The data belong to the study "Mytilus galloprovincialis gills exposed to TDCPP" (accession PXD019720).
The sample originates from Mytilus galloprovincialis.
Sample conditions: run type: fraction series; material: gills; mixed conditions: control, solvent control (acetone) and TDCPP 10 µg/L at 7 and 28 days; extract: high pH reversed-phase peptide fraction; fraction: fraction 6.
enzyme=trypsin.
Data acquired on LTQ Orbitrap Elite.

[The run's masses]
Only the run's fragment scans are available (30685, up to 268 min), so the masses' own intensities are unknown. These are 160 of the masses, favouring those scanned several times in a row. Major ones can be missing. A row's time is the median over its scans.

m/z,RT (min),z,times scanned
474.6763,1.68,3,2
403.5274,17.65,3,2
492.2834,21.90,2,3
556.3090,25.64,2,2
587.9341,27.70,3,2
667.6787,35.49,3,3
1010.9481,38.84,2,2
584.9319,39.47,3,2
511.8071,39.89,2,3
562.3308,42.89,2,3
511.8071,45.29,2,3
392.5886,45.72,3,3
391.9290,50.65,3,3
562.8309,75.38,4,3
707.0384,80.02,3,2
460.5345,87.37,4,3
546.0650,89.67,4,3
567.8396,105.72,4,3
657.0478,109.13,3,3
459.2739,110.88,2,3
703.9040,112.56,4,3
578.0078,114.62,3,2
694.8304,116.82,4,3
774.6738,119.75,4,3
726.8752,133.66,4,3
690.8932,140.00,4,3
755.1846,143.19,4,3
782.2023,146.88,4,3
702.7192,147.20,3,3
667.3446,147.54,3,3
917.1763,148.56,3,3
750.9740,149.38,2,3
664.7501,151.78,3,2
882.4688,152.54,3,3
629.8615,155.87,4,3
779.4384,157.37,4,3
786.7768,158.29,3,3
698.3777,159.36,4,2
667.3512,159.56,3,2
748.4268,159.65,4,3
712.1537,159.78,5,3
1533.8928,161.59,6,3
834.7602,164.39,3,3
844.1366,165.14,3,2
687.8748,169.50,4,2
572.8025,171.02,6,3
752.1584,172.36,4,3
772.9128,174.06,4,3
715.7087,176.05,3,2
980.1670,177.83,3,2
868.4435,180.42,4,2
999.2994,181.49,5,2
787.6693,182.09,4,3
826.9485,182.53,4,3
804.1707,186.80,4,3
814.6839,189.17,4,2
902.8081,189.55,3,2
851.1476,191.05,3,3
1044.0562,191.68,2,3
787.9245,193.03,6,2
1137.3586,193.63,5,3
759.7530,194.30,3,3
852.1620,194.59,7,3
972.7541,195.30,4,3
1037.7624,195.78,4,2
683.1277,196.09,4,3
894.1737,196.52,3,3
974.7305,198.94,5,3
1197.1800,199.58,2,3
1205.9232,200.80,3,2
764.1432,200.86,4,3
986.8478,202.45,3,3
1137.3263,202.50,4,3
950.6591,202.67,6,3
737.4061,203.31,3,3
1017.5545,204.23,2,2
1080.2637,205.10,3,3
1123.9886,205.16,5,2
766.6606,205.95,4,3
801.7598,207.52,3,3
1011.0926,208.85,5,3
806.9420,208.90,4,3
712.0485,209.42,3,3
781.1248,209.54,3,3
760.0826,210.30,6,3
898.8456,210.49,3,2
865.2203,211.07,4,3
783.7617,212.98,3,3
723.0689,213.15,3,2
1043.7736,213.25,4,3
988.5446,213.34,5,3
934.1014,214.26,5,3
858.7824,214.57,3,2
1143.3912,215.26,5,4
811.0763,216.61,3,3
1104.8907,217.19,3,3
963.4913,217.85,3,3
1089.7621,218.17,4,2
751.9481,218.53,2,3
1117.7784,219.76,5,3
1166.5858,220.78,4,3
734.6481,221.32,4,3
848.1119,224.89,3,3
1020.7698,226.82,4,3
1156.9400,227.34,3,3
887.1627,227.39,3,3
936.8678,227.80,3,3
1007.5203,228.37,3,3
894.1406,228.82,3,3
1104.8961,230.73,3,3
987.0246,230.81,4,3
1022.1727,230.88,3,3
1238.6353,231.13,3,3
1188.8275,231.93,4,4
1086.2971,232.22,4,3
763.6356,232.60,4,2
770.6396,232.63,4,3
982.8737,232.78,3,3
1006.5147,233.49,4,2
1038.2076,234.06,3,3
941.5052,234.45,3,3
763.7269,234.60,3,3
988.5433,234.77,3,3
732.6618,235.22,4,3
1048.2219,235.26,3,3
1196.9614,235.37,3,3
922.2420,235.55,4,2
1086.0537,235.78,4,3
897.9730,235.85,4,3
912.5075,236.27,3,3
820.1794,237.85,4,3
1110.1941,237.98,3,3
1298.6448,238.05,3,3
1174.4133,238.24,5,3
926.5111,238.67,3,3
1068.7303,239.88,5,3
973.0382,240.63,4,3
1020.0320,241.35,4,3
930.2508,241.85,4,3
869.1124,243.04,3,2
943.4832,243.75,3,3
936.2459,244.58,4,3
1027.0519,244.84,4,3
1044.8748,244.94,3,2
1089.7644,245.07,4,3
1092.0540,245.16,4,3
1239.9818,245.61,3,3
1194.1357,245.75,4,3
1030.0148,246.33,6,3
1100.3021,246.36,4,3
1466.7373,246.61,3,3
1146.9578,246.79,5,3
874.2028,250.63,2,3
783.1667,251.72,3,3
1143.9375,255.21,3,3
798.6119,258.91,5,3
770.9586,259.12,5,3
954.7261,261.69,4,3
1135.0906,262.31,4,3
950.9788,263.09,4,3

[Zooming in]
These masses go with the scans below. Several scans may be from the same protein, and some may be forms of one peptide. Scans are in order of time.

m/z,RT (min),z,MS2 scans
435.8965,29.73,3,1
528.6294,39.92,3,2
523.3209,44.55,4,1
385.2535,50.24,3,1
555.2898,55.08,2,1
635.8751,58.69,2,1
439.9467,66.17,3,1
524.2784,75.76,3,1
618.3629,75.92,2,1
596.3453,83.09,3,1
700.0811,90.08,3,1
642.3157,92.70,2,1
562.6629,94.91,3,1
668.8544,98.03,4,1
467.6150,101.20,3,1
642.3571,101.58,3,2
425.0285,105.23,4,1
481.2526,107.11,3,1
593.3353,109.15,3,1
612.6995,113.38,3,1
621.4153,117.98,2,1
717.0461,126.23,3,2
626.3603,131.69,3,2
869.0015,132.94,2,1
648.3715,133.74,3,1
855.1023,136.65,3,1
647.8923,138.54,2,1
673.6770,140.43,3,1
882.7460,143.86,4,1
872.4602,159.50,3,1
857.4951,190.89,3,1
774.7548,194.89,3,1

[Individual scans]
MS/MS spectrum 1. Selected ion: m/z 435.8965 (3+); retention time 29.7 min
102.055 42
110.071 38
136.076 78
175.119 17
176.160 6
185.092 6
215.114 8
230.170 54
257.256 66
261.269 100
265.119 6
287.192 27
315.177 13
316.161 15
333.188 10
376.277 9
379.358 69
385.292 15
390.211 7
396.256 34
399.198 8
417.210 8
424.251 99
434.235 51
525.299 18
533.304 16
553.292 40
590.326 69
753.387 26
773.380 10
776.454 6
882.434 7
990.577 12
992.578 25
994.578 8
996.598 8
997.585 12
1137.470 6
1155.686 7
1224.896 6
Annotation: 175.119 -> y1 +R, 333.188 -> y3 +TG, 434.235 -> y4 +T, 533.304 -> y5 +V, 590.326 -> y6 +G, 753.387 -> y7 +Y, 882.434 -> y8 +E, 287.192 -> b1 +(tmt)-G, 424.251 -> b2 +H, 553.292 -> b3 +E, 773.380 -> b5 +YG, 215.114 -> y2-NH3, 315.177 -> y3-H2O, 316.161 -> y3-NH3, 417.210 -> y4-NH3, 396.256 -> a2, 525.299 -> a3, 102.055 -> imm. E, 110.071 -> imm. H, 136.076 -> imm. Y, 230.170 -> tag ion
Best match: (tmt)-GHEYGVTTGR (99%)
Protein: Adenylosuccinate synthase (MGAL_10B065893, A0A8B6BXI6)

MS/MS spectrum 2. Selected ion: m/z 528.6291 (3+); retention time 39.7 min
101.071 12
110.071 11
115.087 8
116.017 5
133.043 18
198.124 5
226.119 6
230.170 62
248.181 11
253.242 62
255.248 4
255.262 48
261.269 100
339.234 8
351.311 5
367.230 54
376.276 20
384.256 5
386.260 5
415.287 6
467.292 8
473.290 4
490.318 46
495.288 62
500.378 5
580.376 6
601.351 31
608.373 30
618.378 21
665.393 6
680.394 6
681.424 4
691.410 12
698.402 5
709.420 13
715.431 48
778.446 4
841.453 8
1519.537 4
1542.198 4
Annotation: 376.276 -> y1 +K(tmt), 490.318 -> y2 +N, 618.378 -> y3 +Q, 715.431 -> y4 +P, 367.230 -> b1 +(tmt)-H, 495.288 -> b2 +Q, 608.373 -> b3 +L, 709.420 -> b4 +T, 473.290 -> y2-NH3, 601.351 -> y3-NH3, 698.402 -> y4-NH3, 691.410 -> b4-H2O, 339.234 -> a1, 467.292 -> a2, 580.376 -> a3, 681.424 -> a4, 198.124 -> int. PQ-CO, 226.119 -> int. PQ, 101.071 -> imm. Q, 110.071 -> imm. H, 133.043 -> imm. C(cam), 230.170 -> tag ion
Best match: (tmt)-HQLTC(cam)PQNK(tmt) (99%)
Protein: Uncharacterized protein (MGAL_10B081996, A0A8B6C387)

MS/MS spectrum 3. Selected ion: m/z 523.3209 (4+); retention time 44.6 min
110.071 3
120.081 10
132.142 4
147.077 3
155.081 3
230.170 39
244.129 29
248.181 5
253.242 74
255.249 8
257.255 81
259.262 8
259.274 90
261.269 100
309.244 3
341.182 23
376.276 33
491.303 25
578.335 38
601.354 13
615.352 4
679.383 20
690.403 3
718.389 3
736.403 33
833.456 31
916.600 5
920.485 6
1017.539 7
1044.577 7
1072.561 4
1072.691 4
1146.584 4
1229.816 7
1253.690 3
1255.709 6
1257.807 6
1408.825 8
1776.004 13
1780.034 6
Annotation: 376.276 -> y1 +K(tmt), 491.303 -> y2 +D, 578.335 -> y3 +S, 679.383 -> y4 +T, 736.403 -> y5 +G, 833.456 -> y6 +P, 920.485 -> y7 +S, 1017.539 -> y8 +P, 1146.584 -> y9 +E, 1257.807 -> b5, 718.389 -> y5-H2O, 1229.816 -> a5, 230.170 -> tag ion
Best match: (tmt)-K(tmt)K(tmt)EPSPGTSDK(tmt) (99%)
Protein: Uncharacterized protein (MGAL_10B081404, A0A8B6EUJ0)

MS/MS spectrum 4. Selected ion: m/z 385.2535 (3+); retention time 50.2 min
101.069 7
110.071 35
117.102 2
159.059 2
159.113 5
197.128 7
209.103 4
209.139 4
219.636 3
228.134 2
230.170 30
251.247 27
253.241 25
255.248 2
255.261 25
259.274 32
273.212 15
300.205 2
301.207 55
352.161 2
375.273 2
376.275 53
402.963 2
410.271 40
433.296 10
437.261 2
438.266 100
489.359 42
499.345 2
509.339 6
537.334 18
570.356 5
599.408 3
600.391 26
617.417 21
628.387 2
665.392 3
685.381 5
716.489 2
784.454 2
Annotation: 376.275 -> y1 +K(tmt), 489.359 -> y2 +I, 617.417 -> y4 +GA, 537.334 -> b3 +(tmt)-GHI, 665.392 -> b5 +GA, 599.408 -> y4-H2O, 600.391 -> y4-NH3, 509.339 -> a3, 110.071 -> imm. H, 230.170 -> tag ion
Best match: (tmt)-GHIGAIK(tmt) (30%)
Protein: Uncharacterized protein (MGAL_10B019837, A0A8B6FDR3), if the peptide is right

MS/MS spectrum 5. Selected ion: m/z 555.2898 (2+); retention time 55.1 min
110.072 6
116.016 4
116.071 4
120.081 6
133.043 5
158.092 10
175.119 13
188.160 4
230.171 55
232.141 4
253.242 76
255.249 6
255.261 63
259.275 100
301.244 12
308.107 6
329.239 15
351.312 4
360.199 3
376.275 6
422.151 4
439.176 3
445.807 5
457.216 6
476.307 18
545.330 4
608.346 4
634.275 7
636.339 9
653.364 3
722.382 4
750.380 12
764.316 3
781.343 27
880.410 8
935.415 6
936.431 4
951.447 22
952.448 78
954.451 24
Annotation: 175.119 -> y1 +R, 232.141 -> y2 +G, 360.199 -> y3 +Q, 634.275 -> y5 +C(cam)N, 781.343 -> y6 +F, 329.239 -> b1 +(tmt)-V, 476.307 -> b2 +F, 636.339 -> b3 +C(cam), 750.380 -> b4 +N, 158.092 -> y1-NH3, 457.216 -> y4-NH3, 764.316 -> y6-NH3, 301.244 -> a1, 608.346 -> a3, 722.382 -> a4, 422.151 -> int. FC(cam)N, 120.081 -> imm. F, 133.043 -> imm. C(cam), 230.171 -> tag ion
Best match: (tmt)-VFC(cam)NQGR (99%)
Protein: 18 kDa Sin3-associated polypeptide (MGAL_10B019566, A0A8B6EMH5)

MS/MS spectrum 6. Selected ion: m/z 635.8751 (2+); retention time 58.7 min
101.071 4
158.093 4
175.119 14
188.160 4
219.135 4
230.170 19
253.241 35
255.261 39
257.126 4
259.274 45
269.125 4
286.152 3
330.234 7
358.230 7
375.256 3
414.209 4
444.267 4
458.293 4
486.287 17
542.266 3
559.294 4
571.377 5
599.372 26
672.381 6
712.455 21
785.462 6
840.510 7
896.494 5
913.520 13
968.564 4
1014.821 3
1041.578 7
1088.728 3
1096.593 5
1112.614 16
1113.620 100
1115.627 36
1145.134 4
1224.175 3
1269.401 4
Annotation: 175.119 -> y1 +R, 559.294 -> y4 +QQQ, 672.381 -> y5 +L, 785.462 -> y6 +L, 913.520 -> y7 +Q, 358.230 -> b1 +(tmt)-Q, 486.287 -> b2 +Q, 599.372 -> b3 +L, 712.455 -> b4 +L, 840.510 -> b5 +Q, 968.564 -> b6 +Q, 158.093 -> y1-NH3, 286.152 -> y2-NH3, 414.209 -> y3-NH3, 542.266 -> y4-NH3, 896.494 -> y7-NH3, 330.234 -> a1, 458.293 -> a2, 571.377 -> a3, 101.071 -> imm. Q, 230.170 -> tag ion
Best match: (tmt)-QQLLQQQR (99%)
Protein: Uncharacterized protein (MGAL_10B050899, A0A8B6CRE2)

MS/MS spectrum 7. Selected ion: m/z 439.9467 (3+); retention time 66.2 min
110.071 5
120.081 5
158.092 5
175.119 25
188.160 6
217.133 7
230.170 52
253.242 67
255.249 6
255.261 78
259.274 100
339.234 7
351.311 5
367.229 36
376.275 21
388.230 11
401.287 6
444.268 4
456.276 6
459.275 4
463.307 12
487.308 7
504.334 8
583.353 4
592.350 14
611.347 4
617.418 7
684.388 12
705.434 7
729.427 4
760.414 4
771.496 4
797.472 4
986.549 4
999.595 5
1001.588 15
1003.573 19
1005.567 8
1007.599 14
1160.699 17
Annotation: 376.275 -> y1 +K(tmt), 504.334 -> y2 +Q, 617.418 -> y3 +L, 487.308 -> y2-NH3, 456.276 -> b2-NH3, 684.388 -> b4-NH3, 797.472 -> b5-NH3, 230.170 -> tag ion
Best match: (tmt)-SRLDLQK(tmt) (90%)
Protein: Structural maintenance of chromosomes protein 3 (MGAL_10B008175, A0A8B6GUQ1)

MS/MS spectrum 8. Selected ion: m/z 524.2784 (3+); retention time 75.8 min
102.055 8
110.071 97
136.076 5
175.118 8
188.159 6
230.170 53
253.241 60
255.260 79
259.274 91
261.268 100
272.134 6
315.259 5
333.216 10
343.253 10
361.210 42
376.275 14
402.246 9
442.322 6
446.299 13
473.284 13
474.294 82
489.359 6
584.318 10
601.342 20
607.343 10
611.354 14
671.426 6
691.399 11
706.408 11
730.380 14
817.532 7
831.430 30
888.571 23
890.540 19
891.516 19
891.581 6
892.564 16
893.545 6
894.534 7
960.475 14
Annotation: 175.118 -> y1 +R, 402.246 -> y3 +LN, 473.284 -> y4 +A, 601.342 -> y5 +Q, 730.380 -> y6 +E, 831.430 -> y7 +T, 960.475 -> y8 +E, 361.210 -> b1 +(tmt)-M, 474.294 -> b2 +L, 611.354 -> b3 +H, 272.134 -> y2-NH3, 584.318 -> y5-NH3, 333.216 -> a1, 446.299 -> a2, 102.055 -> imm. E, 110.071 -> imm. H, 230.170 -> tag ion
Best match: (tmt)-MLHETEQALNR (99%)
Protein: Coiled-coil domain-containing protein 40 (MGAL_10B003440, A0A8B6EYH3)

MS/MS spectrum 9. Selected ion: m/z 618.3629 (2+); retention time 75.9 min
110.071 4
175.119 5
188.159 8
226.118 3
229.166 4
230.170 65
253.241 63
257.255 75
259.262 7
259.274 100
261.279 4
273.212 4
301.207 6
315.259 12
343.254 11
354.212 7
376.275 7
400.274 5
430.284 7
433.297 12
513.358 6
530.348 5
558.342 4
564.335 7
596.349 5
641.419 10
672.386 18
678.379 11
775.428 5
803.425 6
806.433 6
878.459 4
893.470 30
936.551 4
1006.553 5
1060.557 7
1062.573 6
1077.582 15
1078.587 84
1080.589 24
Annotation: 376.275 -> y1 +K(tmt), 433.297 -> y2 +G, 564.335 -> y3 +M, 678.379 -> y4 +N, 806.433 -> y5 +Q, 893.470 -> y6 +S, 343.254 -> b1 +(tmt)-L, 430.284 -> b2 +S, 558.342 -> b3 +Q, 672.386 -> b4 +N, 803.425 -> b5 +M, 315.259 -> a1, 530.348 -> a3, 775.428 -> a5, 230.170 -> tag ion
Best match: (tmt)-LSQNMGK(tmt) (99%)
Protein: VHS domain-containing protein (MGAL_10B055244, A0A8B6DJ40)

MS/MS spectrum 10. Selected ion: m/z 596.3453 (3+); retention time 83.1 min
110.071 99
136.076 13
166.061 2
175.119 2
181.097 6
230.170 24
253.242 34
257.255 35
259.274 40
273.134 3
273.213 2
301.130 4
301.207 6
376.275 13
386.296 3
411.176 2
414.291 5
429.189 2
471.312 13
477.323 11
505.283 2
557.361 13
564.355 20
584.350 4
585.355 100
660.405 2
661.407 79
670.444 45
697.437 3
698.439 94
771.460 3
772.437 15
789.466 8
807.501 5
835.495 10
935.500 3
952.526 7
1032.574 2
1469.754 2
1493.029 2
Annotation: 376.275 -> y1 +K(tmt), 477.323 -> y2 +T, 564.355 -> y3 +S, 661.407 -> y4 +P, 789.466 -> y5 +Q, 952.526 -> y6 +Y, 301.207 -> b1 +(tmt)-A, 414.291 -> b2 +I, 471.312 -> b3 +G, 585.355 -> b4 +N, 698.439 -> b5 +I, 835.495 -> b6 +H, 771.460 -> y5-H2O, 772.437 -> y5-NH3, 935.500 -> y6-NH3, 273.213 -> a1, 386.296 -> a2, 557.361 -> a4, 670.444 -> a5, 807.501 -> a6, 273.134 -> int. HY-CO, 301.130 -> int. HY, 429.189 -> int. HYQ, 110.071 -> imm. H, 136.076 -> imm. Y, 230.170 -> tag ion
Best match: (tmt)-AIGNIHYQPSTK(tmt) (99%)
Protein: Amine oxidase domain-containing protein (MGAL_10B084711, A0A8B6G0D3)

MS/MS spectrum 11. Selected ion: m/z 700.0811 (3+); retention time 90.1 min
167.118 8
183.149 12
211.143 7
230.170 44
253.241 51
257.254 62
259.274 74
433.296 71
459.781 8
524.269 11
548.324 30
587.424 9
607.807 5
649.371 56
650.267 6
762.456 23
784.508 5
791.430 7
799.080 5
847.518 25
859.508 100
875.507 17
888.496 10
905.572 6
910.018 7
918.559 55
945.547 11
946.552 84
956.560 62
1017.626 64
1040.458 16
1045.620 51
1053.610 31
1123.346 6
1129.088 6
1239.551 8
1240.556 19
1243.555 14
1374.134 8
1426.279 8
Annotation: 433.296 -> y2 +GK(tmt), 548.324 -> y3 +N(deam), 649.371 -> y4 +T, 762.456 -> y5 +L, 859.508 -> y6 +P, 956.560 -> y7 +P, 1053.610 -> y8 +P, 587.424 -> b1 +(tmt)-K(tmt), 875.507 -> b3 +QC(cam), 946.552 -> b4 +A, 1045.620 -> b5 +V, 847.518 -> a3, 918.559 -> a4, 1017.626 -> a5, 183.149 -> int. PL-CO, 211.143 -> int. PL, 524.269 -> int. PPLTN(deam), 230.170 -> tag ion
Best match: (tmt)-K(tmt)QC(cam)AVPPPLTN(deam)GK(tmt) (99%)
Protein: Uncharacterized protein (MGAL_10B081996, A0A8B6C387)

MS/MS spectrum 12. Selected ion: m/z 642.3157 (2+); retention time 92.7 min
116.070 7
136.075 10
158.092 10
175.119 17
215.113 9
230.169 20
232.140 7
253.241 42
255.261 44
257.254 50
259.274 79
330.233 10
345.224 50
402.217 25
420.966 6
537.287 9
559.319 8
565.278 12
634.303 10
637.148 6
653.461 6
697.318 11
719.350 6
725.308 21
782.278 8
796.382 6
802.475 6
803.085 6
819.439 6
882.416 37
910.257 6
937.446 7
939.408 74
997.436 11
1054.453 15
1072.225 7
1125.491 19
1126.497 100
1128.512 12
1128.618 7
Annotation: 175.119 -> y1 +R, 232.140 -> y2 +G, 345.224 -> y3 +L, 559.319 -> y5 +VD, 719.350 -> y6 +C(cam), 882.416 -> y7 +Y, 997.436 -> y8 +D, 402.217 -> b2 +(tmt)-GD, 565.278 -> b3 +Y, 725.308 -> b4 +C(cam), 939.408 -> b6 +VD, 158.092 -> y1-NH3, 215.113 -> y2-NH3, 537.287 -> a3, 697.318 -> a4, 136.075 -> imm. Y, 230.169 -> tag ion
Best match: (tmt)-GDYC(cam)VDLGR (99%)
Protein: Nucleoside diphosphate kinase (MGAL_10B040864, A0A8B6EKU7)

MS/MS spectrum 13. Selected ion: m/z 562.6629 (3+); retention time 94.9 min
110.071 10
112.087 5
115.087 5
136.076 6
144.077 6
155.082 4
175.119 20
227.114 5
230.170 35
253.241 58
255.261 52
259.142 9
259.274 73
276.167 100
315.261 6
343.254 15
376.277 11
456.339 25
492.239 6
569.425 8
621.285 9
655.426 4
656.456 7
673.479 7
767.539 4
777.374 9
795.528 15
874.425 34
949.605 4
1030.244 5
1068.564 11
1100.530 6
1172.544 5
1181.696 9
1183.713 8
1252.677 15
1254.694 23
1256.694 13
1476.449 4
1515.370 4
Annotation: 175.119 -> y1 +R, 276.167 -> y2 +T, 492.239 -> y4 +TD, 621.285 -> y5 +E, 777.374 -> y7 +GV, 874.425 -> y8 +P, 343.254 -> b1 +(tmt)-L, 456.339 -> b2 +L, 569.425 -> b3 +L, 656.456 -> b4 +S, 259.142 -> y2-NH3, 1100.530 -> y10-NH3, 795.528 -> b5-NH3, 949.605 -> b7-NH3, 315.261 -> a1, 155.082 -> int. PG, 112.087 -> imm. R-NH3, 230.170 -> tag ion
Best match: (tmt)-LLLSRPGVETDTR (99%)
Protein: SOWAHA-C winged helix-turn-helix domain-containing protein (MGAL_10B068090, A0A8B6E649)

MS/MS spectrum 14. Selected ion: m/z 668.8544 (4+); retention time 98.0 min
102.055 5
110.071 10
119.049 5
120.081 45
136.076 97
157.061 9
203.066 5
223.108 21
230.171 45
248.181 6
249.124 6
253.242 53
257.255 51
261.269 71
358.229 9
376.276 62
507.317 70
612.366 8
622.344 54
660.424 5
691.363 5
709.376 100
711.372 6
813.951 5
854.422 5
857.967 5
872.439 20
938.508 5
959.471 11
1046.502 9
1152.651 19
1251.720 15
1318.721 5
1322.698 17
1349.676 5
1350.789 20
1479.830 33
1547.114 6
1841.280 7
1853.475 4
Annotation: 376.276 -> y1 +K(tmt), 507.317 -> y2 +M, 622.344 -> y3 +D, 709.376 -> y4 +S, 872.439 -> y5 +Y, 959.471 -> y6 +S, 1046.502 -> y7 +S, 358.229 -> b1 +(tmt)-Q, 1152.651 -> b6, 1251.720 -> b7 +V, 1350.789 -> b8 +V, 1479.830 -> b9 +E, 813.951 -> b10²⁺ +F, 691.363 -> y4-H2O, 854.422 -> y5-H2O, 203.066 -> int. SD, 102.055 -> imm. E, 110.071 -> imm. H, 120.081 -> imm. F, 136.076 -> imm. Y, 230.171 -> tag ion
Best match: (tmt)-QHK(tmt)NEGVVEFSSYSDMK(tmt) (99%)
Protein: Splicing factor, arginine/serine-rich 4/5/6 (MGAL_10B026846, A0A8B6FT90)

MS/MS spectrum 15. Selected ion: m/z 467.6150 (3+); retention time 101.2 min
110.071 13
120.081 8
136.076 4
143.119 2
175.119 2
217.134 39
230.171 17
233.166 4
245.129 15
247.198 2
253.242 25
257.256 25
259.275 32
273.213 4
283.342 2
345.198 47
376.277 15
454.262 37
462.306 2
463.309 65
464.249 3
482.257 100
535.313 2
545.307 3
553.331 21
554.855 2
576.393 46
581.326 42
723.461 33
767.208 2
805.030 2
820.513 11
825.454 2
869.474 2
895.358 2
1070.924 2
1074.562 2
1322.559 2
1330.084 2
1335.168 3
Annotation: 376.277 -> y1 +K(tmt), 463.309 -> y2 +S, 576.393 -> y3 +I, 723.461 -> y4 +F, 820.513 -> y5 +P, 345.198 -> b1 +(tmt)-D, 482.257 -> b2 +H, 581.326 -> b3 +V, 825.454 -> b5 +PF, 464.249 -> b2-H2O, 454.262 -> a2, 553.331 -> a3, 217.134 -> int. PF-CO, 245.129 -> int. PF, 110.071 -> imm. H, 120.081 -> imm. F, 230.171 -> tag ion
Best match: (tmt)-DHVPFISK(tmt) (99%)
Protein: Uncharacterized protein (MGAL_10B081404, A0A8B6EUJ0)

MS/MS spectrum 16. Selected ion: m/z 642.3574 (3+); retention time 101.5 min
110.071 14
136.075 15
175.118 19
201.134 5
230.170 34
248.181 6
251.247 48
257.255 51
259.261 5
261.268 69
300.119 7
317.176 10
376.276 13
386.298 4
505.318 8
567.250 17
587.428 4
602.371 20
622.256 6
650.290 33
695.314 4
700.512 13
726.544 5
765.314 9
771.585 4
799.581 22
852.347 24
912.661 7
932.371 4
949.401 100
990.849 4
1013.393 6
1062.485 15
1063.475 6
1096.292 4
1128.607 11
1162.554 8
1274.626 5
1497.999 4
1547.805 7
Annotation: 175.118 -> y1 +R, 567.250 -> y5, 1013.393 -> y9, 587.428 -> b1 +(tmt)-K(tmt), 700.512 -> b2 +L, 799.581 -> b3 +V, 912.661 -> b4 +I, 650.290 -> y6-CH4SO, 765.314 -> y7-CH4SO, 852.347 -> y8-CH4SO, 949.401 -> y9-CH4SO, 1062.485 -> y10-CH4SO, 1274.626 -> y12-CH4SO, 771.585 -> a3, 136.075 -> imm. Y, 230.170 -> tag ion
Best match: (tmt)-K(tmt)LVIPSDM(ox)GYGDR (99%)
Protein: peptidylprolyl isomerase (AM593_10491, A0A3R5TR15)

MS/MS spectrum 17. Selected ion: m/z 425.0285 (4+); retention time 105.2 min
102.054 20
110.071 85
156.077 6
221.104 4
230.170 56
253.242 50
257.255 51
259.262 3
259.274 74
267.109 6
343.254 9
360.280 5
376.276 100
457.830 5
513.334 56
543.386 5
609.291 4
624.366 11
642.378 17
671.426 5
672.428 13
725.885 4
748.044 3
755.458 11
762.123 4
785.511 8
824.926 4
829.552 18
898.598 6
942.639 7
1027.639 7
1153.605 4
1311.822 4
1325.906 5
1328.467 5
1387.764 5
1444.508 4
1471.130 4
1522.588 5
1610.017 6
Annotation: 376.276 -> y1 +K(tmt), 513.334 -> y2 +H, 642.378 -> y3 +E, 755.458 -> y4 +L, 343.254 -> b1 +(tmt)-L, 829.552 -> b3 +K(tmt)E, 942.639 -> b4 +I, 624.366 -> y3-H2O, 267.109 -> int. EH, 102.054 -> imm. E, 110.071 -> imm. H, 230.170 -> tag ion
Best match: (tmt)-LK(tmt)EILEHK(tmt) (99%)
Protein: SAM domain-containing protein (AM593_04460, A0A3L5TT24)

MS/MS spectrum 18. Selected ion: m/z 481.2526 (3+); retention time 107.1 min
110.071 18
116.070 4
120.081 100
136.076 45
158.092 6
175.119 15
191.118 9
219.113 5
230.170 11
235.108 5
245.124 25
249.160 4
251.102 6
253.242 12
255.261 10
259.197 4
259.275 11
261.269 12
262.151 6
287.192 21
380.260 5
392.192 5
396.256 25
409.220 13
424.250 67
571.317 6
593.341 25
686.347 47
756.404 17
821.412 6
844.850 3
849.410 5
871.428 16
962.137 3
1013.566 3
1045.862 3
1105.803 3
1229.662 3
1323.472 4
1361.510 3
Annotation: 175.119 -> y1 +R, 262.151 -> y2 +S, 409.220 -> y3 +F, 593.341 -> y5 +IA, 756.404 -> y6 +Y, 871.428 -> y7 +D, 287.192 -> b1 +(tmt)-G, 424.250 -> b2 +H, 571.317 -> b3 +F, 686.347 -> b4 +D, 849.410 -> b5 +Y, 158.092 -> y1-NH3, 245.124 -> y2-NH3, 392.192 -> y3-NH3, 259.197 -> a1, 396.256 -> a2, 821.412 -> a5, 191.118 -> int. AF-CO, 219.113 -> int. AF, 235.108 -> int. FS, 110.071 -> imm. H, 120.081 -> imm. F, 136.076 -> imm. Y, 230.170 -> tag ion
Best match: (tmt)-GHFDYIAFSR (99%)
Protein: Myosin regulatory light chain 12 (MGAL_10B019163, A0A8B6GSF4)

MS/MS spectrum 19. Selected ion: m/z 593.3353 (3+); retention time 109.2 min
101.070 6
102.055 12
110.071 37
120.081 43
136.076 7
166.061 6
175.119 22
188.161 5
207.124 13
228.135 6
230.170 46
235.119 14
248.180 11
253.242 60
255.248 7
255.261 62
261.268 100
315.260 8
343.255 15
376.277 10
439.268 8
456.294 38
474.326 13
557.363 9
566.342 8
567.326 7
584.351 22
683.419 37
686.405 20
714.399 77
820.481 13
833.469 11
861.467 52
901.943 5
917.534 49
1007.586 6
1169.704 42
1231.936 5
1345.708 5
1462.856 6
Annotation: 175.119 -> y1 +R, 456.294 -> y4 +PAL, 584.351 -> y5 +Q, 683.419 -> y6 +V, 820.481 -> y7 +H, 917.534 -> y8 +P, 343.255 -> b1 +(tmt)-L, 714.399 -> b4 +NQE, 861.467 -> b5 +F, 439.268 -> y4-NH3, 567.326 -> y5-NH3, 315.260 -> a1, 557.363 -> a3, 686.405 -> a4, 833.469 -> a5, 207.124 -> int. PH-CO, 228.135 -> int. VQ, 235.119 -> int. PH, 101.070 -> imm. Q, 102.055 -> imm. E, 110.071 -> imm. H, 120.081 -> imm. F, 230.170 -> tag ion
Best match: (tmt)-LNQEFPHVQPALR (99%)
Protein: Coiled-coil domain-containing protein 40 (MGAL_10B003440, A0A8B6EYH3)

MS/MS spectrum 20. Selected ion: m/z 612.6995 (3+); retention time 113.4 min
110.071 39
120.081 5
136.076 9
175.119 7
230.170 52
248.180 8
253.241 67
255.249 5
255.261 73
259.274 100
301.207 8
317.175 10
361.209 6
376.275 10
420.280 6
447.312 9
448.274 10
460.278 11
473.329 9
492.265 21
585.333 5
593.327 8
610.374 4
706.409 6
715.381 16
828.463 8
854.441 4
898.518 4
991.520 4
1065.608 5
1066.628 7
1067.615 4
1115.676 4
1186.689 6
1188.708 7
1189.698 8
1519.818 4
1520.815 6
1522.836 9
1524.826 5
Annotation: 376.275 -> y1 +K(tmt), 447.312 -> y2 +A, 492.265 -> b2 +(tmt)-FD, 120.081 -> imm. F, 230.170 -> tag ion
Best match: (tmt)-FDPNTIK(tmt)DAK(tmt) (90%)
Protein: SAM domain-containing protein (AM593_04460, A0A3L5TT24)

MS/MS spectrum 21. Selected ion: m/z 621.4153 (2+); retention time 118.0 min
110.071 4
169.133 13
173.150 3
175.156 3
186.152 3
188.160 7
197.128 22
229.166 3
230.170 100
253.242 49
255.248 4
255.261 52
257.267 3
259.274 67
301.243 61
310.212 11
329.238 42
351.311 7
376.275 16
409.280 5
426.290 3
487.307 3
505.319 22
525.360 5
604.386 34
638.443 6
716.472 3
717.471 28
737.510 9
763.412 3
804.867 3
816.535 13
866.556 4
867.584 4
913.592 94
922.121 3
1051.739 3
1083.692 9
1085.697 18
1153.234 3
Annotation: 376.275 -> y1 +K(tmt), 505.319 -> y2 +E, 604.386 -> y3 +V, 717.471 -> y4 +I, 816.535 -> y5 +V, 913.592 -> y6 +P, 329.238 -> b1 +(tmt)-V, 426.290 -> b2 +P, 525.360 -> b3 +V, 638.443 -> b4 +I, 737.510 -> b5 +V, 866.556 -> b6 +E, 487.307 -> y2-H2O, 301.243 -> a1, 169.133 -> int. PV-CO, 197.128 -> int. PV, 310.212 -> int. PVI, 409.280 -> int. PVIV, 230.170 -> tag ion
Best match: (tmt)-VPVIVEK(tmt) (99%)
Protein: GABA(A) receptor-associated protein (MGAL_10B035236, A0A8B6FXD5)

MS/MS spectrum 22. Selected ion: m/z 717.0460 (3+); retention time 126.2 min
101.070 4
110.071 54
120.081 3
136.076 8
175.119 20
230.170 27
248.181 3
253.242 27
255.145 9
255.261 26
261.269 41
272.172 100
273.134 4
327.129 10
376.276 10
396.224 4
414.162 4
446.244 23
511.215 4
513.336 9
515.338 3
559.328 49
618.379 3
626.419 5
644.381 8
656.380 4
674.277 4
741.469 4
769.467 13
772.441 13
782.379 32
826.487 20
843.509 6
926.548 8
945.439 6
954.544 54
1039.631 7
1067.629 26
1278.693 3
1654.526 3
Annotation: 175.119 -> y1 +R, 272.172 -> y2 +P, 782.379 -> y7, 945.439 -> y8 +Y, 446.244 -> b2 +(tmt)-TD, 559.328 -> b3 +L, 656.380 -> b4 +P, 769.467 -> b5 +I, 826.487 -> b6 +G, 954.544 -> b7 +Q, 1067.629 -> b8 +L, 255.145 -> y2-NH3, 741.469 -> a5, 926.548 -> a7, 1039.631 -> a8, 327.129 -> int. PND, 396.224 -> int. PIGQ, 414.162 -> int. SPND, 511.215 -> int. PSPND, 101.070 -> imm. Q, 110.071 -> imm. H, 136.076 -> imm. Y, 230.170 -> tag ion
Best match: (tmt)-TDLPIGQLHYPSPNDPR (99%)
Protein: Amine oxidase domain-containing protein (MGAL_10B084711, A0A8B6G0D3)

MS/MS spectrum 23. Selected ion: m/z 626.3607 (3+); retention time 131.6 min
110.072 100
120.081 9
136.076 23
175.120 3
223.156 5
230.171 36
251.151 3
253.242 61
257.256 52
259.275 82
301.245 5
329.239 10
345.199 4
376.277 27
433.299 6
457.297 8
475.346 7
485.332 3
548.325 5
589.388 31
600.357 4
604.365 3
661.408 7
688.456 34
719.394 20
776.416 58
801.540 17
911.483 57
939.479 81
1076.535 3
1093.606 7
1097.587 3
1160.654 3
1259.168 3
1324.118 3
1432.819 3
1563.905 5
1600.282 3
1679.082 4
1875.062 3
Annotation: 376.277 -> y1 +K(tmt), 475.346 -> y2 +V, 589.388 -> y3 +N, 688.456 -> y4 +V, 801.540 -> y5 +L, 329.239 -> b1 +(tmt)-V, 457.297 -> b2 +Q, 604.365 -> b3 +F, 719.394 -> b4 +D, 776.416 -> b5 +G, 939.479 -> b6 +Y, 1076.535 -> b7 +H, 301.245 -> a1, 911.483 -> a6, 223.156 -> int. HL-CO, 251.151 -> int. HL, 110.072 -> imm. H, 120.081 -> imm. F, 136.076 -> imm. Y, 230.171 -> tag ion
Best match: (tmt)-VQFDGYHLVNVK(tmt) (99%)
Protein: Uncharacterized protein (MGAL_10B053150, A0A8B6BKC2)

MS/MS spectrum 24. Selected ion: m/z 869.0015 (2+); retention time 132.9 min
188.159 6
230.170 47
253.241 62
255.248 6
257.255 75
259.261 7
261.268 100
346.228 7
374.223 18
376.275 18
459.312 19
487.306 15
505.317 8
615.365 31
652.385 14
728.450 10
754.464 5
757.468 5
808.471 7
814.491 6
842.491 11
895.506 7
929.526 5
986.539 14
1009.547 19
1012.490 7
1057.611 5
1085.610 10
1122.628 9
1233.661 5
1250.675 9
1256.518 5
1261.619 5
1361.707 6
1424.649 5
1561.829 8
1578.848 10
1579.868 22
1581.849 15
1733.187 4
Annotation: 376.275 -> y1 +K(tmt), 505.317 -> y2 +E, 652.385 -> y3 +F, 808.471 -> y5 +GV, 895.506 -> y6 +S, 1009.547 -> y7 +N, 1122.628 -> y8 +L, 1250.675 -> y9 +Q, 374.223 -> b2 +(tmt)-GS, 487.306 -> b3 +I, 615.365 -> b4 +Q, 728.450 -> b5 +L, 842.491 -> b6 +N, 929.526 -> b7 +S, 986.539 -> b8 +G, 1085.610 -> b9 +V, 1361.707 -> b11 +FE, 1233.661 -> y9-NH3, 346.228 -> a2, 459.312 -> a3, 814.491 -> a6, 1057.611 -> a9, 230.170 -> tag ion
Best match: (tmt)-GSIQLNSGVFEK(tmt) (99%)
Protein: Endoplasmic reticulum resident protein 29 (MGAL_10B002933, A0A8B6FHR2)

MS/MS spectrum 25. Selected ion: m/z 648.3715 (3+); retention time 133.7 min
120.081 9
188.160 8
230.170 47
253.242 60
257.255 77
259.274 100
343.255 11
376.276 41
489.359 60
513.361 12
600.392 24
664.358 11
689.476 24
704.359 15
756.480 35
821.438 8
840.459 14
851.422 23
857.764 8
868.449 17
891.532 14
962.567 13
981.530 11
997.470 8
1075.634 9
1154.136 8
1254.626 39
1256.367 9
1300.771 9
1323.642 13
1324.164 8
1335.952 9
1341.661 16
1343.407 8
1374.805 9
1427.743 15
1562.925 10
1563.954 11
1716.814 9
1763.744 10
Annotation: 376.276 -> y1 +K(tmt), 489.359 -> y2 +I, 689.476 -> y4 +SI, 891.532 -> y6 +SD, 962.567 -> y7 +A, 664.358 -> b3 +(tmt)-RYD, 868.449 -> b5 +GF, 981.530 -> b6 +L, 1254.626 -> b9 +ASD, 1341.661 -> b10 +S, 704.359 -> b4-NH3, 851.422 -> b5-NH3, 1323.642 -> b10-H2O, 840.459 -> a5, 120.081 -> imm. F, 230.170 -> tag ion
Best match: (tmt)-RYDGFLASDSIIK(tmt) (99%)
Protein: Large ribosomal subunit protein uL1 (MGAL_10B054213, A0A8B6CGB4)

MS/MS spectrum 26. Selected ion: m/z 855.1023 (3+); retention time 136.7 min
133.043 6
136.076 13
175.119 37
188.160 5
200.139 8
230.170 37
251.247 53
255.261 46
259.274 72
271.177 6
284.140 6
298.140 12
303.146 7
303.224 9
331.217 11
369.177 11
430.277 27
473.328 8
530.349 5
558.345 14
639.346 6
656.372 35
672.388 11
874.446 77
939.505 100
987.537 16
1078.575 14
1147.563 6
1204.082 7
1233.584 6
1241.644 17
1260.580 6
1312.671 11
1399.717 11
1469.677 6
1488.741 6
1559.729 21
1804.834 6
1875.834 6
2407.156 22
Annotation: 175.119 -> y1 +R, 430.277 -> y4 +AAI, 656.372 -> y6 +PE, 939.505 -> y8 +PW, 331.217 -> b1 +(tmt)-T, 558.345 -> b3 +NI, 672.388 -> b4 +N, 874.446 -> b6 +SD, 987.537 -> b7 +L, 1147.563 -> b8 +C(cam), 271.177 -> y2-NH3, 639.346 -> y6-NH3, 1078.575 -> y9-NH3, 1241.644 -> y10-NH3, 1312.671 -> y11-NH3, 1399.717 -> y12-NH3, 1559.729 -> y13-NH3, 303.224 -> a1, 530.349 -> a3, 284.140 -> int. PW, 298.140 -> int. PEA, 369.177 -> int. PEAA, 133.043 -> imm. C(cam), 136.076 -> imm. Y, 230.170 -> tag ion
Best match: (tmt)-TNINSDLC(cam)SAYRPWPEAAIR (99%)
Protein: Amine oxidase domain-containing protein (MGAL_10B084711, A0A8B6G0D3)

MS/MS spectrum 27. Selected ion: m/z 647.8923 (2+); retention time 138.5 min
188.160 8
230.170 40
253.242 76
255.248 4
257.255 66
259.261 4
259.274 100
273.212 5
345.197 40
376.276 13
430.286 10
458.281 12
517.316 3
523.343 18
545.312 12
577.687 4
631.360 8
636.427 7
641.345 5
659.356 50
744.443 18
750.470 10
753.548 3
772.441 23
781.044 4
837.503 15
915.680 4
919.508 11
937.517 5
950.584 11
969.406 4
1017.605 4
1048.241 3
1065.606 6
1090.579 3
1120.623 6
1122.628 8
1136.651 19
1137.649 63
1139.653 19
Annotation: 376.276 -> y1 +K(tmt), 523.343 -> y2 +F, 636.427 -> y3 +I, 750.470 -> y4 +N, 837.503 -> y5 +S, 950.584 -> y6 +I, 345.197 -> b1 +(tmt)-D, 458.281 -> b2 +I, 545.312 -> b3 +S, 659.356 -> b4 +N, 772.441 -> b5 +I, 919.508 -> b6 +F, 641.345 -> b4-H2O, 430.286 -> a2, 517.316 -> a3, 631.360 -> a4, 744.443 -> a5, 230.170 -> tag ion
Best match: (tmt)-DISNIFK(tmt) (99%)
Protein: aldehyde dehydrogenase (NAD(+)) (MGAL_10B008825, A0A8B6G8I1)

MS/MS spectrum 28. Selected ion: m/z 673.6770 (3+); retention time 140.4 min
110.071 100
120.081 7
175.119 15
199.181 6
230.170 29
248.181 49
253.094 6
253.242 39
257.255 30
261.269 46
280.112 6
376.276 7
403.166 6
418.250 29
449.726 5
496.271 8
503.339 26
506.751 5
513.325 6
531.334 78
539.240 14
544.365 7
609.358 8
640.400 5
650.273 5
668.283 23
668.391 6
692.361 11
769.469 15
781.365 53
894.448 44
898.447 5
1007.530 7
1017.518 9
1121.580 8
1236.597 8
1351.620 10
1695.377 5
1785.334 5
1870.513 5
Annotation: 175.119 -> y1 +R, 539.240 -> y4 +C(cam)FG, 668.283 -> y5 +E, 781.365 -> y6 +L, 894.448 -> y7 +L, 1007.530 -> y8 +L, 1121.580 -> y9 +N, 1236.597 -> y10 +D, 1351.620 -> y11 +D, 418.250 -> b2 +(tmt)-TS, 531.334 -> b3 +I, 668.391 -> b4 +H, 898.447 -> b6 +DD, 449.726 -> b6²⁺, 506.751 -> b7²⁺ +N, 650.273 -> y5-H2O, 513.325 -> b3-H2O, 503.339 -> a3, 640.400 -> a4, 253.094 -> int. HD, 403.166 -> int. LEC(cam), 110.071 -> imm. H, 120.081 -> imm. F, 230.170 -> tag ion
Best match: (tmt)-TSIHDDNLLLEC(cam)FGR (99%)
Protein: EF-hand domain-containing protein (MGAL_10B062388, A0A8B6FT81)

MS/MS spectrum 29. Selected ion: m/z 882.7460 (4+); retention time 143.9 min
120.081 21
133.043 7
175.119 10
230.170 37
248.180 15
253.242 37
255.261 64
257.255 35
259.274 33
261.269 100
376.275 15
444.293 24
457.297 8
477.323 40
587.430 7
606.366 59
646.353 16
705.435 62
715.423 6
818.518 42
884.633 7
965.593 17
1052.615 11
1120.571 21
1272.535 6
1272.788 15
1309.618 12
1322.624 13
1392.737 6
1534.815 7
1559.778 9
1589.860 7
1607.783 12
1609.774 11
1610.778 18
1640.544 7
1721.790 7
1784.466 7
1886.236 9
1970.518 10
Annotation: 376.275 -> y1 +K(tmt), 477.323 -> y2 +T, 606.366 -> y3 +E, 705.435 -> y4 +V, 818.518 -> y5 +L, 965.593 -> y6 +F, 1052.615 -> y7 +S, 587.430 -> b1 +(tmt)-K(tmt), 884.633 -> b4 +VVV, 1272.788 -> b8, 120.081 -> imm. F, 133.043 -> imm. C(cam), 230.170 -> tag ion
Best match: (tmt)-K(tmt)VVVTATDK(tmt)WGAEDQC(cam)SFLVETK(tmt) (90%)
Protein: Uncharacterized protein (MGAL_10B081996, A0A8B6C387)

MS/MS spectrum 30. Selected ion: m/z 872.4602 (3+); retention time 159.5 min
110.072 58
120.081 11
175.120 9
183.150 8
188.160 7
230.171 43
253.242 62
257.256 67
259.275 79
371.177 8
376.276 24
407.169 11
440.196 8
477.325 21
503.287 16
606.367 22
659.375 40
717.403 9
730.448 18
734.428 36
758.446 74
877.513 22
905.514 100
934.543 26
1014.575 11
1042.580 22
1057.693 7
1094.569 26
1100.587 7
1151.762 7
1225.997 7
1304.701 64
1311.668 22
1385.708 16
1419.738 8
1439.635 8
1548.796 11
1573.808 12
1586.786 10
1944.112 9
Annotation: 376.276 -> y1 +K(tmt), 477.325 -> y2 +T, 606.367 -> y3 +E, 734.428 -> y4 +Q, 934.543 -> y6 +SI, 1094.569 -> y7 +C(cam), 1304.701 -> y9 +PL, 1419.738 -> y10 +D, 1573.808 -> y12 +GP, 503.287 -> b2 +(tmt)-LC(cam), 659.375 -> b4 +VG, 758.446 -> b5 +V, 905.514 -> b6 +F, 1042.580 -> b7 +H, 1311.668 -> b10 +GPD, 717.403 -> y4-NH3, 730.448 -> a5, 877.513 -> a6, 1014.575 -> a7, 371.177 -> int. PLC(cam), 407.169 -> int. HGPD, 110.072 -> imm. H, 120.081 -> imm. F, 230.171 -> tag ion
Best match: (tmt)-LC(cam)VGVFHGPDPLC(cam)SIQETK(tmt) (99%)
Protein: Phosphatidylinositol-4,5-bisphosphate 3-kinase (MGAL_10B022355, A0A8B6BRR8)

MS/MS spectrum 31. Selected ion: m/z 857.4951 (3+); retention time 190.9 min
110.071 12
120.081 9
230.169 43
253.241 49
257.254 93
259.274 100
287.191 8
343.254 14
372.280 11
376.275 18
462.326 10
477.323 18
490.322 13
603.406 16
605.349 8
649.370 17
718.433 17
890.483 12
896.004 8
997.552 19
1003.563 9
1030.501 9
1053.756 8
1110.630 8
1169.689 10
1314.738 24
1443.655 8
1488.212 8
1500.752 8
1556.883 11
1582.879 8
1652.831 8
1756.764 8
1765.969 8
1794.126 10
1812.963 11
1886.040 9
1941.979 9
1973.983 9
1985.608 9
Annotation: 376.275 -> y1 +K(tmt), 477.323 -> y2 +T, 649.370 -> y4 +GD, 1169.689 -> y6 +YK(tmt), 343.254 -> b1 +(tmt)-L, 490.322 -> b2 +F, 603.406 -> b3 +L, 718.433 -> b4 +N(deam), 890.483 -> b6 +GD, 1003.563 -> b7 +L, 462.326 -> a2, 120.081 -> imm. F, 230.169 -> tag ion
Best match: (tmt)-LFLN(deam)GDLEGVLYK(tmt)GDTK(tmt) (99%)
Protein: Endoplasmic reticulum resident protein 29 (MGAL_10B002933, A0A8B6FHR2)

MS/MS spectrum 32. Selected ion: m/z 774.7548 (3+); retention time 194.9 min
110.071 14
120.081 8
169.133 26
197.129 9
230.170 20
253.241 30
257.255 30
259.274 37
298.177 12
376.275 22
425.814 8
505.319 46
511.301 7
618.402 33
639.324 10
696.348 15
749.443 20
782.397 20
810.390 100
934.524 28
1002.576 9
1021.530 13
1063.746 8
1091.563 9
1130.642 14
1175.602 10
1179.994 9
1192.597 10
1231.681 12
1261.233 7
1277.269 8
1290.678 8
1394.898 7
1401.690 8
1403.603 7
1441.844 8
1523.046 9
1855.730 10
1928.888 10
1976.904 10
Annotation: 376.275 -> y1 +K(tmt), 505.319 -> y2 +E, 618.402 -> y3 +I, 749.443 -> y4 +M, 934.524 -> y6 +GQ, 1130.642 -> y8 +PV, 1231.681 -> y9 +T, 298.177 -> b3 +(ac)-AAL, 639.324 -> b6 +FGH, 696.348 -> b7 +G, 810.390 -> b8 +N, 1091.563 -> b11 +PLA, 782.397 -> a8, 169.133 -> int. PV-CO, 197.129 -> int. PV, 110.071 -> imm. H, 120.081 -> imm. F, 230.170 -> tag ion
Best match: (ac)-AALFGHGNPLATPVGQMIEK(tmt) (99%)
Protein: VHS domain-containing protein (MGAL_10B055244, A0A8B6DJ40)

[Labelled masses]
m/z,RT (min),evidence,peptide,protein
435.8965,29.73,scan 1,(tmt)-GHEYGVTTGR,Adenylosuccinate synthase (A0A8B6BXI6)
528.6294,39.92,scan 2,(tmt)-HQLTC(cam)PQNK(tmt),Uncharacterized protein (A0A8B6C387)
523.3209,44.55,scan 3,(tmt)-K(tmt)K(tmt)EPSPGTSDK(tmt),Uncharacterized protein (A0A8B6EUJ0)
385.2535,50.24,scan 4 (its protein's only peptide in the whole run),(tmt)-GHIGAIK(tmt) (only a guess),"Uncharacterized protein (A0A8B6FDR3), if the peptide is right (rests on one peptide)"
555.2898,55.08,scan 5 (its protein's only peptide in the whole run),(tmt)-VFC(cam)NQGR,18 kDa Sin3-associated polypeptide (A0A8B6EMH5) (rests on one peptide)
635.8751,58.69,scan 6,(tmt)-QQLLQQQR,Uncharacterized protein (A0A8B6CRE2)
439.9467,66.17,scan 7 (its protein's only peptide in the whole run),(tmt)-SRLDLQK(tmt),Structural maintenance of chromosomes protein 3 (A0A8B6GUQ1) (rests on one peptide)
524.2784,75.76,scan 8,(tmt)-MLHETEQALNR,Coiled-coil domain-containing protein 40 (A0A8B6EYH3)
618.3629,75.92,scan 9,(tmt)-LSQNMGK(tmt),VHS domain-containing protein (A0A8B6DJ40)
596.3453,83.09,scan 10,(tmt)-AIGNIHYQPSTK(tmt),Amine oxidase domain-containing protein (A0A8B6G0D3)
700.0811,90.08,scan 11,(tmt)-K(tmt)QC(cam)AVPPPLTN(deam)GK(tmt),Uncharacterized protein (A0A8B6C387)
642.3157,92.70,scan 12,(tmt)-GDYC(cam)VDLGR,Nucleoside diphosphate kinase (A0A8B6EKU7)
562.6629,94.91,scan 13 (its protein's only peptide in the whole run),(tmt)-LLLSRPGVETDTR,SOWAHA-C winged helix-turn-helix domain-containing protein (A0A8B6E649) (rests on one peptide)
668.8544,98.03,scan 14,(tmt)-QHK(tmt)NEGVVEFSSYSDMK(tmt),"Splicing factor, arginine/serine-rich 4/5/6 (A0A8B6FT90)"
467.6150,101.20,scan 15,(tmt)-DHVPFISK(tmt),Uncharacterized protein (A0A8B6EUJ0)
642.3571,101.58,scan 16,(tmt)-K(tmt)LVIPSDM(ox)GYGDR,peptidylprolyl isomerase (A0A3R5TR15)
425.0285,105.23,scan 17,(tmt)-LK(tmt)EILEHK(tmt),SAM domain-containing protein (A0A3L5TT24)
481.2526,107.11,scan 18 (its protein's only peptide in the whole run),(tmt)-GHFDYIAFSR,Myosin regulatory light chain 12 (A0A8B6GSF4) (rests on one peptide)
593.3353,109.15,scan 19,(tmt)-LNQEFPHVQPALR,Coiled-coil domain-containing protein 40 (A0A8B6EYH3)
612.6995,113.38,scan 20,(tmt)-FDPNTIK(tmt)DAK(tmt),SAM domain-containing protein (A0A3L5TT24)
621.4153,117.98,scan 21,(tmt)-VPVIVEK(tmt),GABA(A) receptor-associated protein (A0A8B6FXD5)
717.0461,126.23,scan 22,(tmt)-TDLPIGQLHYPSPNDPR,Amine oxidase domain-containing protein (A0A8B6G0D3)
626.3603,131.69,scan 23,(tmt)-VQFDGYHLVNVK(tmt),Uncharacterized protein (A0A8B6BKC2)
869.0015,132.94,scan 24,(tmt)-GSIQLNSGVFEK(tmt),Endoplasmic reticulum resident protein 29 (A0A8B6FHR2)
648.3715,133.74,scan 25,(tmt)-RYDGFLASDSIIK(tmt),Large ribosomal subunit protein uL1 (A0A8B6CGB4)
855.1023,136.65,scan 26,(tmt)-TNINSDLC(cam)SAYRPWPEAAIR,Amine oxidase domain-containing protein (A0A8B6G0D3)
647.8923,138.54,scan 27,(tmt)-DISNIFK(tmt),aldehyde dehydrogenase (NAD(+)) (A0A8B6G8I1)
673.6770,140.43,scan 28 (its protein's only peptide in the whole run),(tmt)-TSIHDDNLLLEC(cam)FGR,EF-hand domain-containing protein (A0A8B6FT81) (rests on one peptide)
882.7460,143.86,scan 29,(tmt)-K(tmt)VVVTATDK(tmt)WGAEDQC(cam)SFLVETK(tmt),Uncharacterized protein (A0A8B6C387)
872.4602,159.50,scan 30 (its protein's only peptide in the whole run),(tmt)-LC(cam)VGVFHGPDPLC(cam)SIQETK(tmt),"Phosphatidylinositol-4,5-bisphosphate 3-kinase (A0A8B6BRR8) (rests on one peptide)"
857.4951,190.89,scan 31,(tmt)-LFLN(deam)GDLEGVLYK(tmt)GDTK(tmt),Endoplasmic reticulum resident protein 29 (A0A8B6FHR2)
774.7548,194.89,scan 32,(ac)-AALFGHGNPLATPVGQMIEK(tmt),VHS domain-containing protein (A0A8B6DJ40)

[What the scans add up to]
- Scans 2, 11 and 29: 3 peptides of Uncharacterized protein (MGAL_10B081996, A0A8B6C387). These scans cover residues 77-89, 393-401 and 450-472 of its 900 residues.
- Scans 3 and 15: 2 peptides of Uncharacterized protein (MGAL_10B081404, A0A8B6EUJ0). These scans cover residues 28-38 and 308-315 of its 403 residues.
- Scans 8 and 19: 2 peptides of Coiled-coil domain-containing protein 40 (MGAL_10B003440, A0A8B6EYH3). These scans cover residues 119-129 and 644-656 of its 671 residues.
- Scans 9 and 32: 2 peptides of VHS domain-containing protein (MGAL_10B055244, A0A8B6DJ40). These scans cover residues 2-21 and 60-66 of its 270 residues.
- Scans 10, 22 and 26: 3 peptides of Amine oxidase domain-containing protein (MGAL_10B084711, A0A8B6G0D3). These scans cover residues 271-290, 413-424 and 446-462 of its 583 residues.
- Scans 17 and 20: 2 peptides of SAM domain-containing protein (AM593_04460, A0A3L5TT24). These scans cover residues 122-129 and 320-329 of its 531 residues.
- Scans 24 and 31: 2 peptides of Endoplasmic reticulum resident protein 29 (MGAL_10B002933, A0A8B6FHR2). These scans cover residues 28-39 and 111-127 of its 257 residues.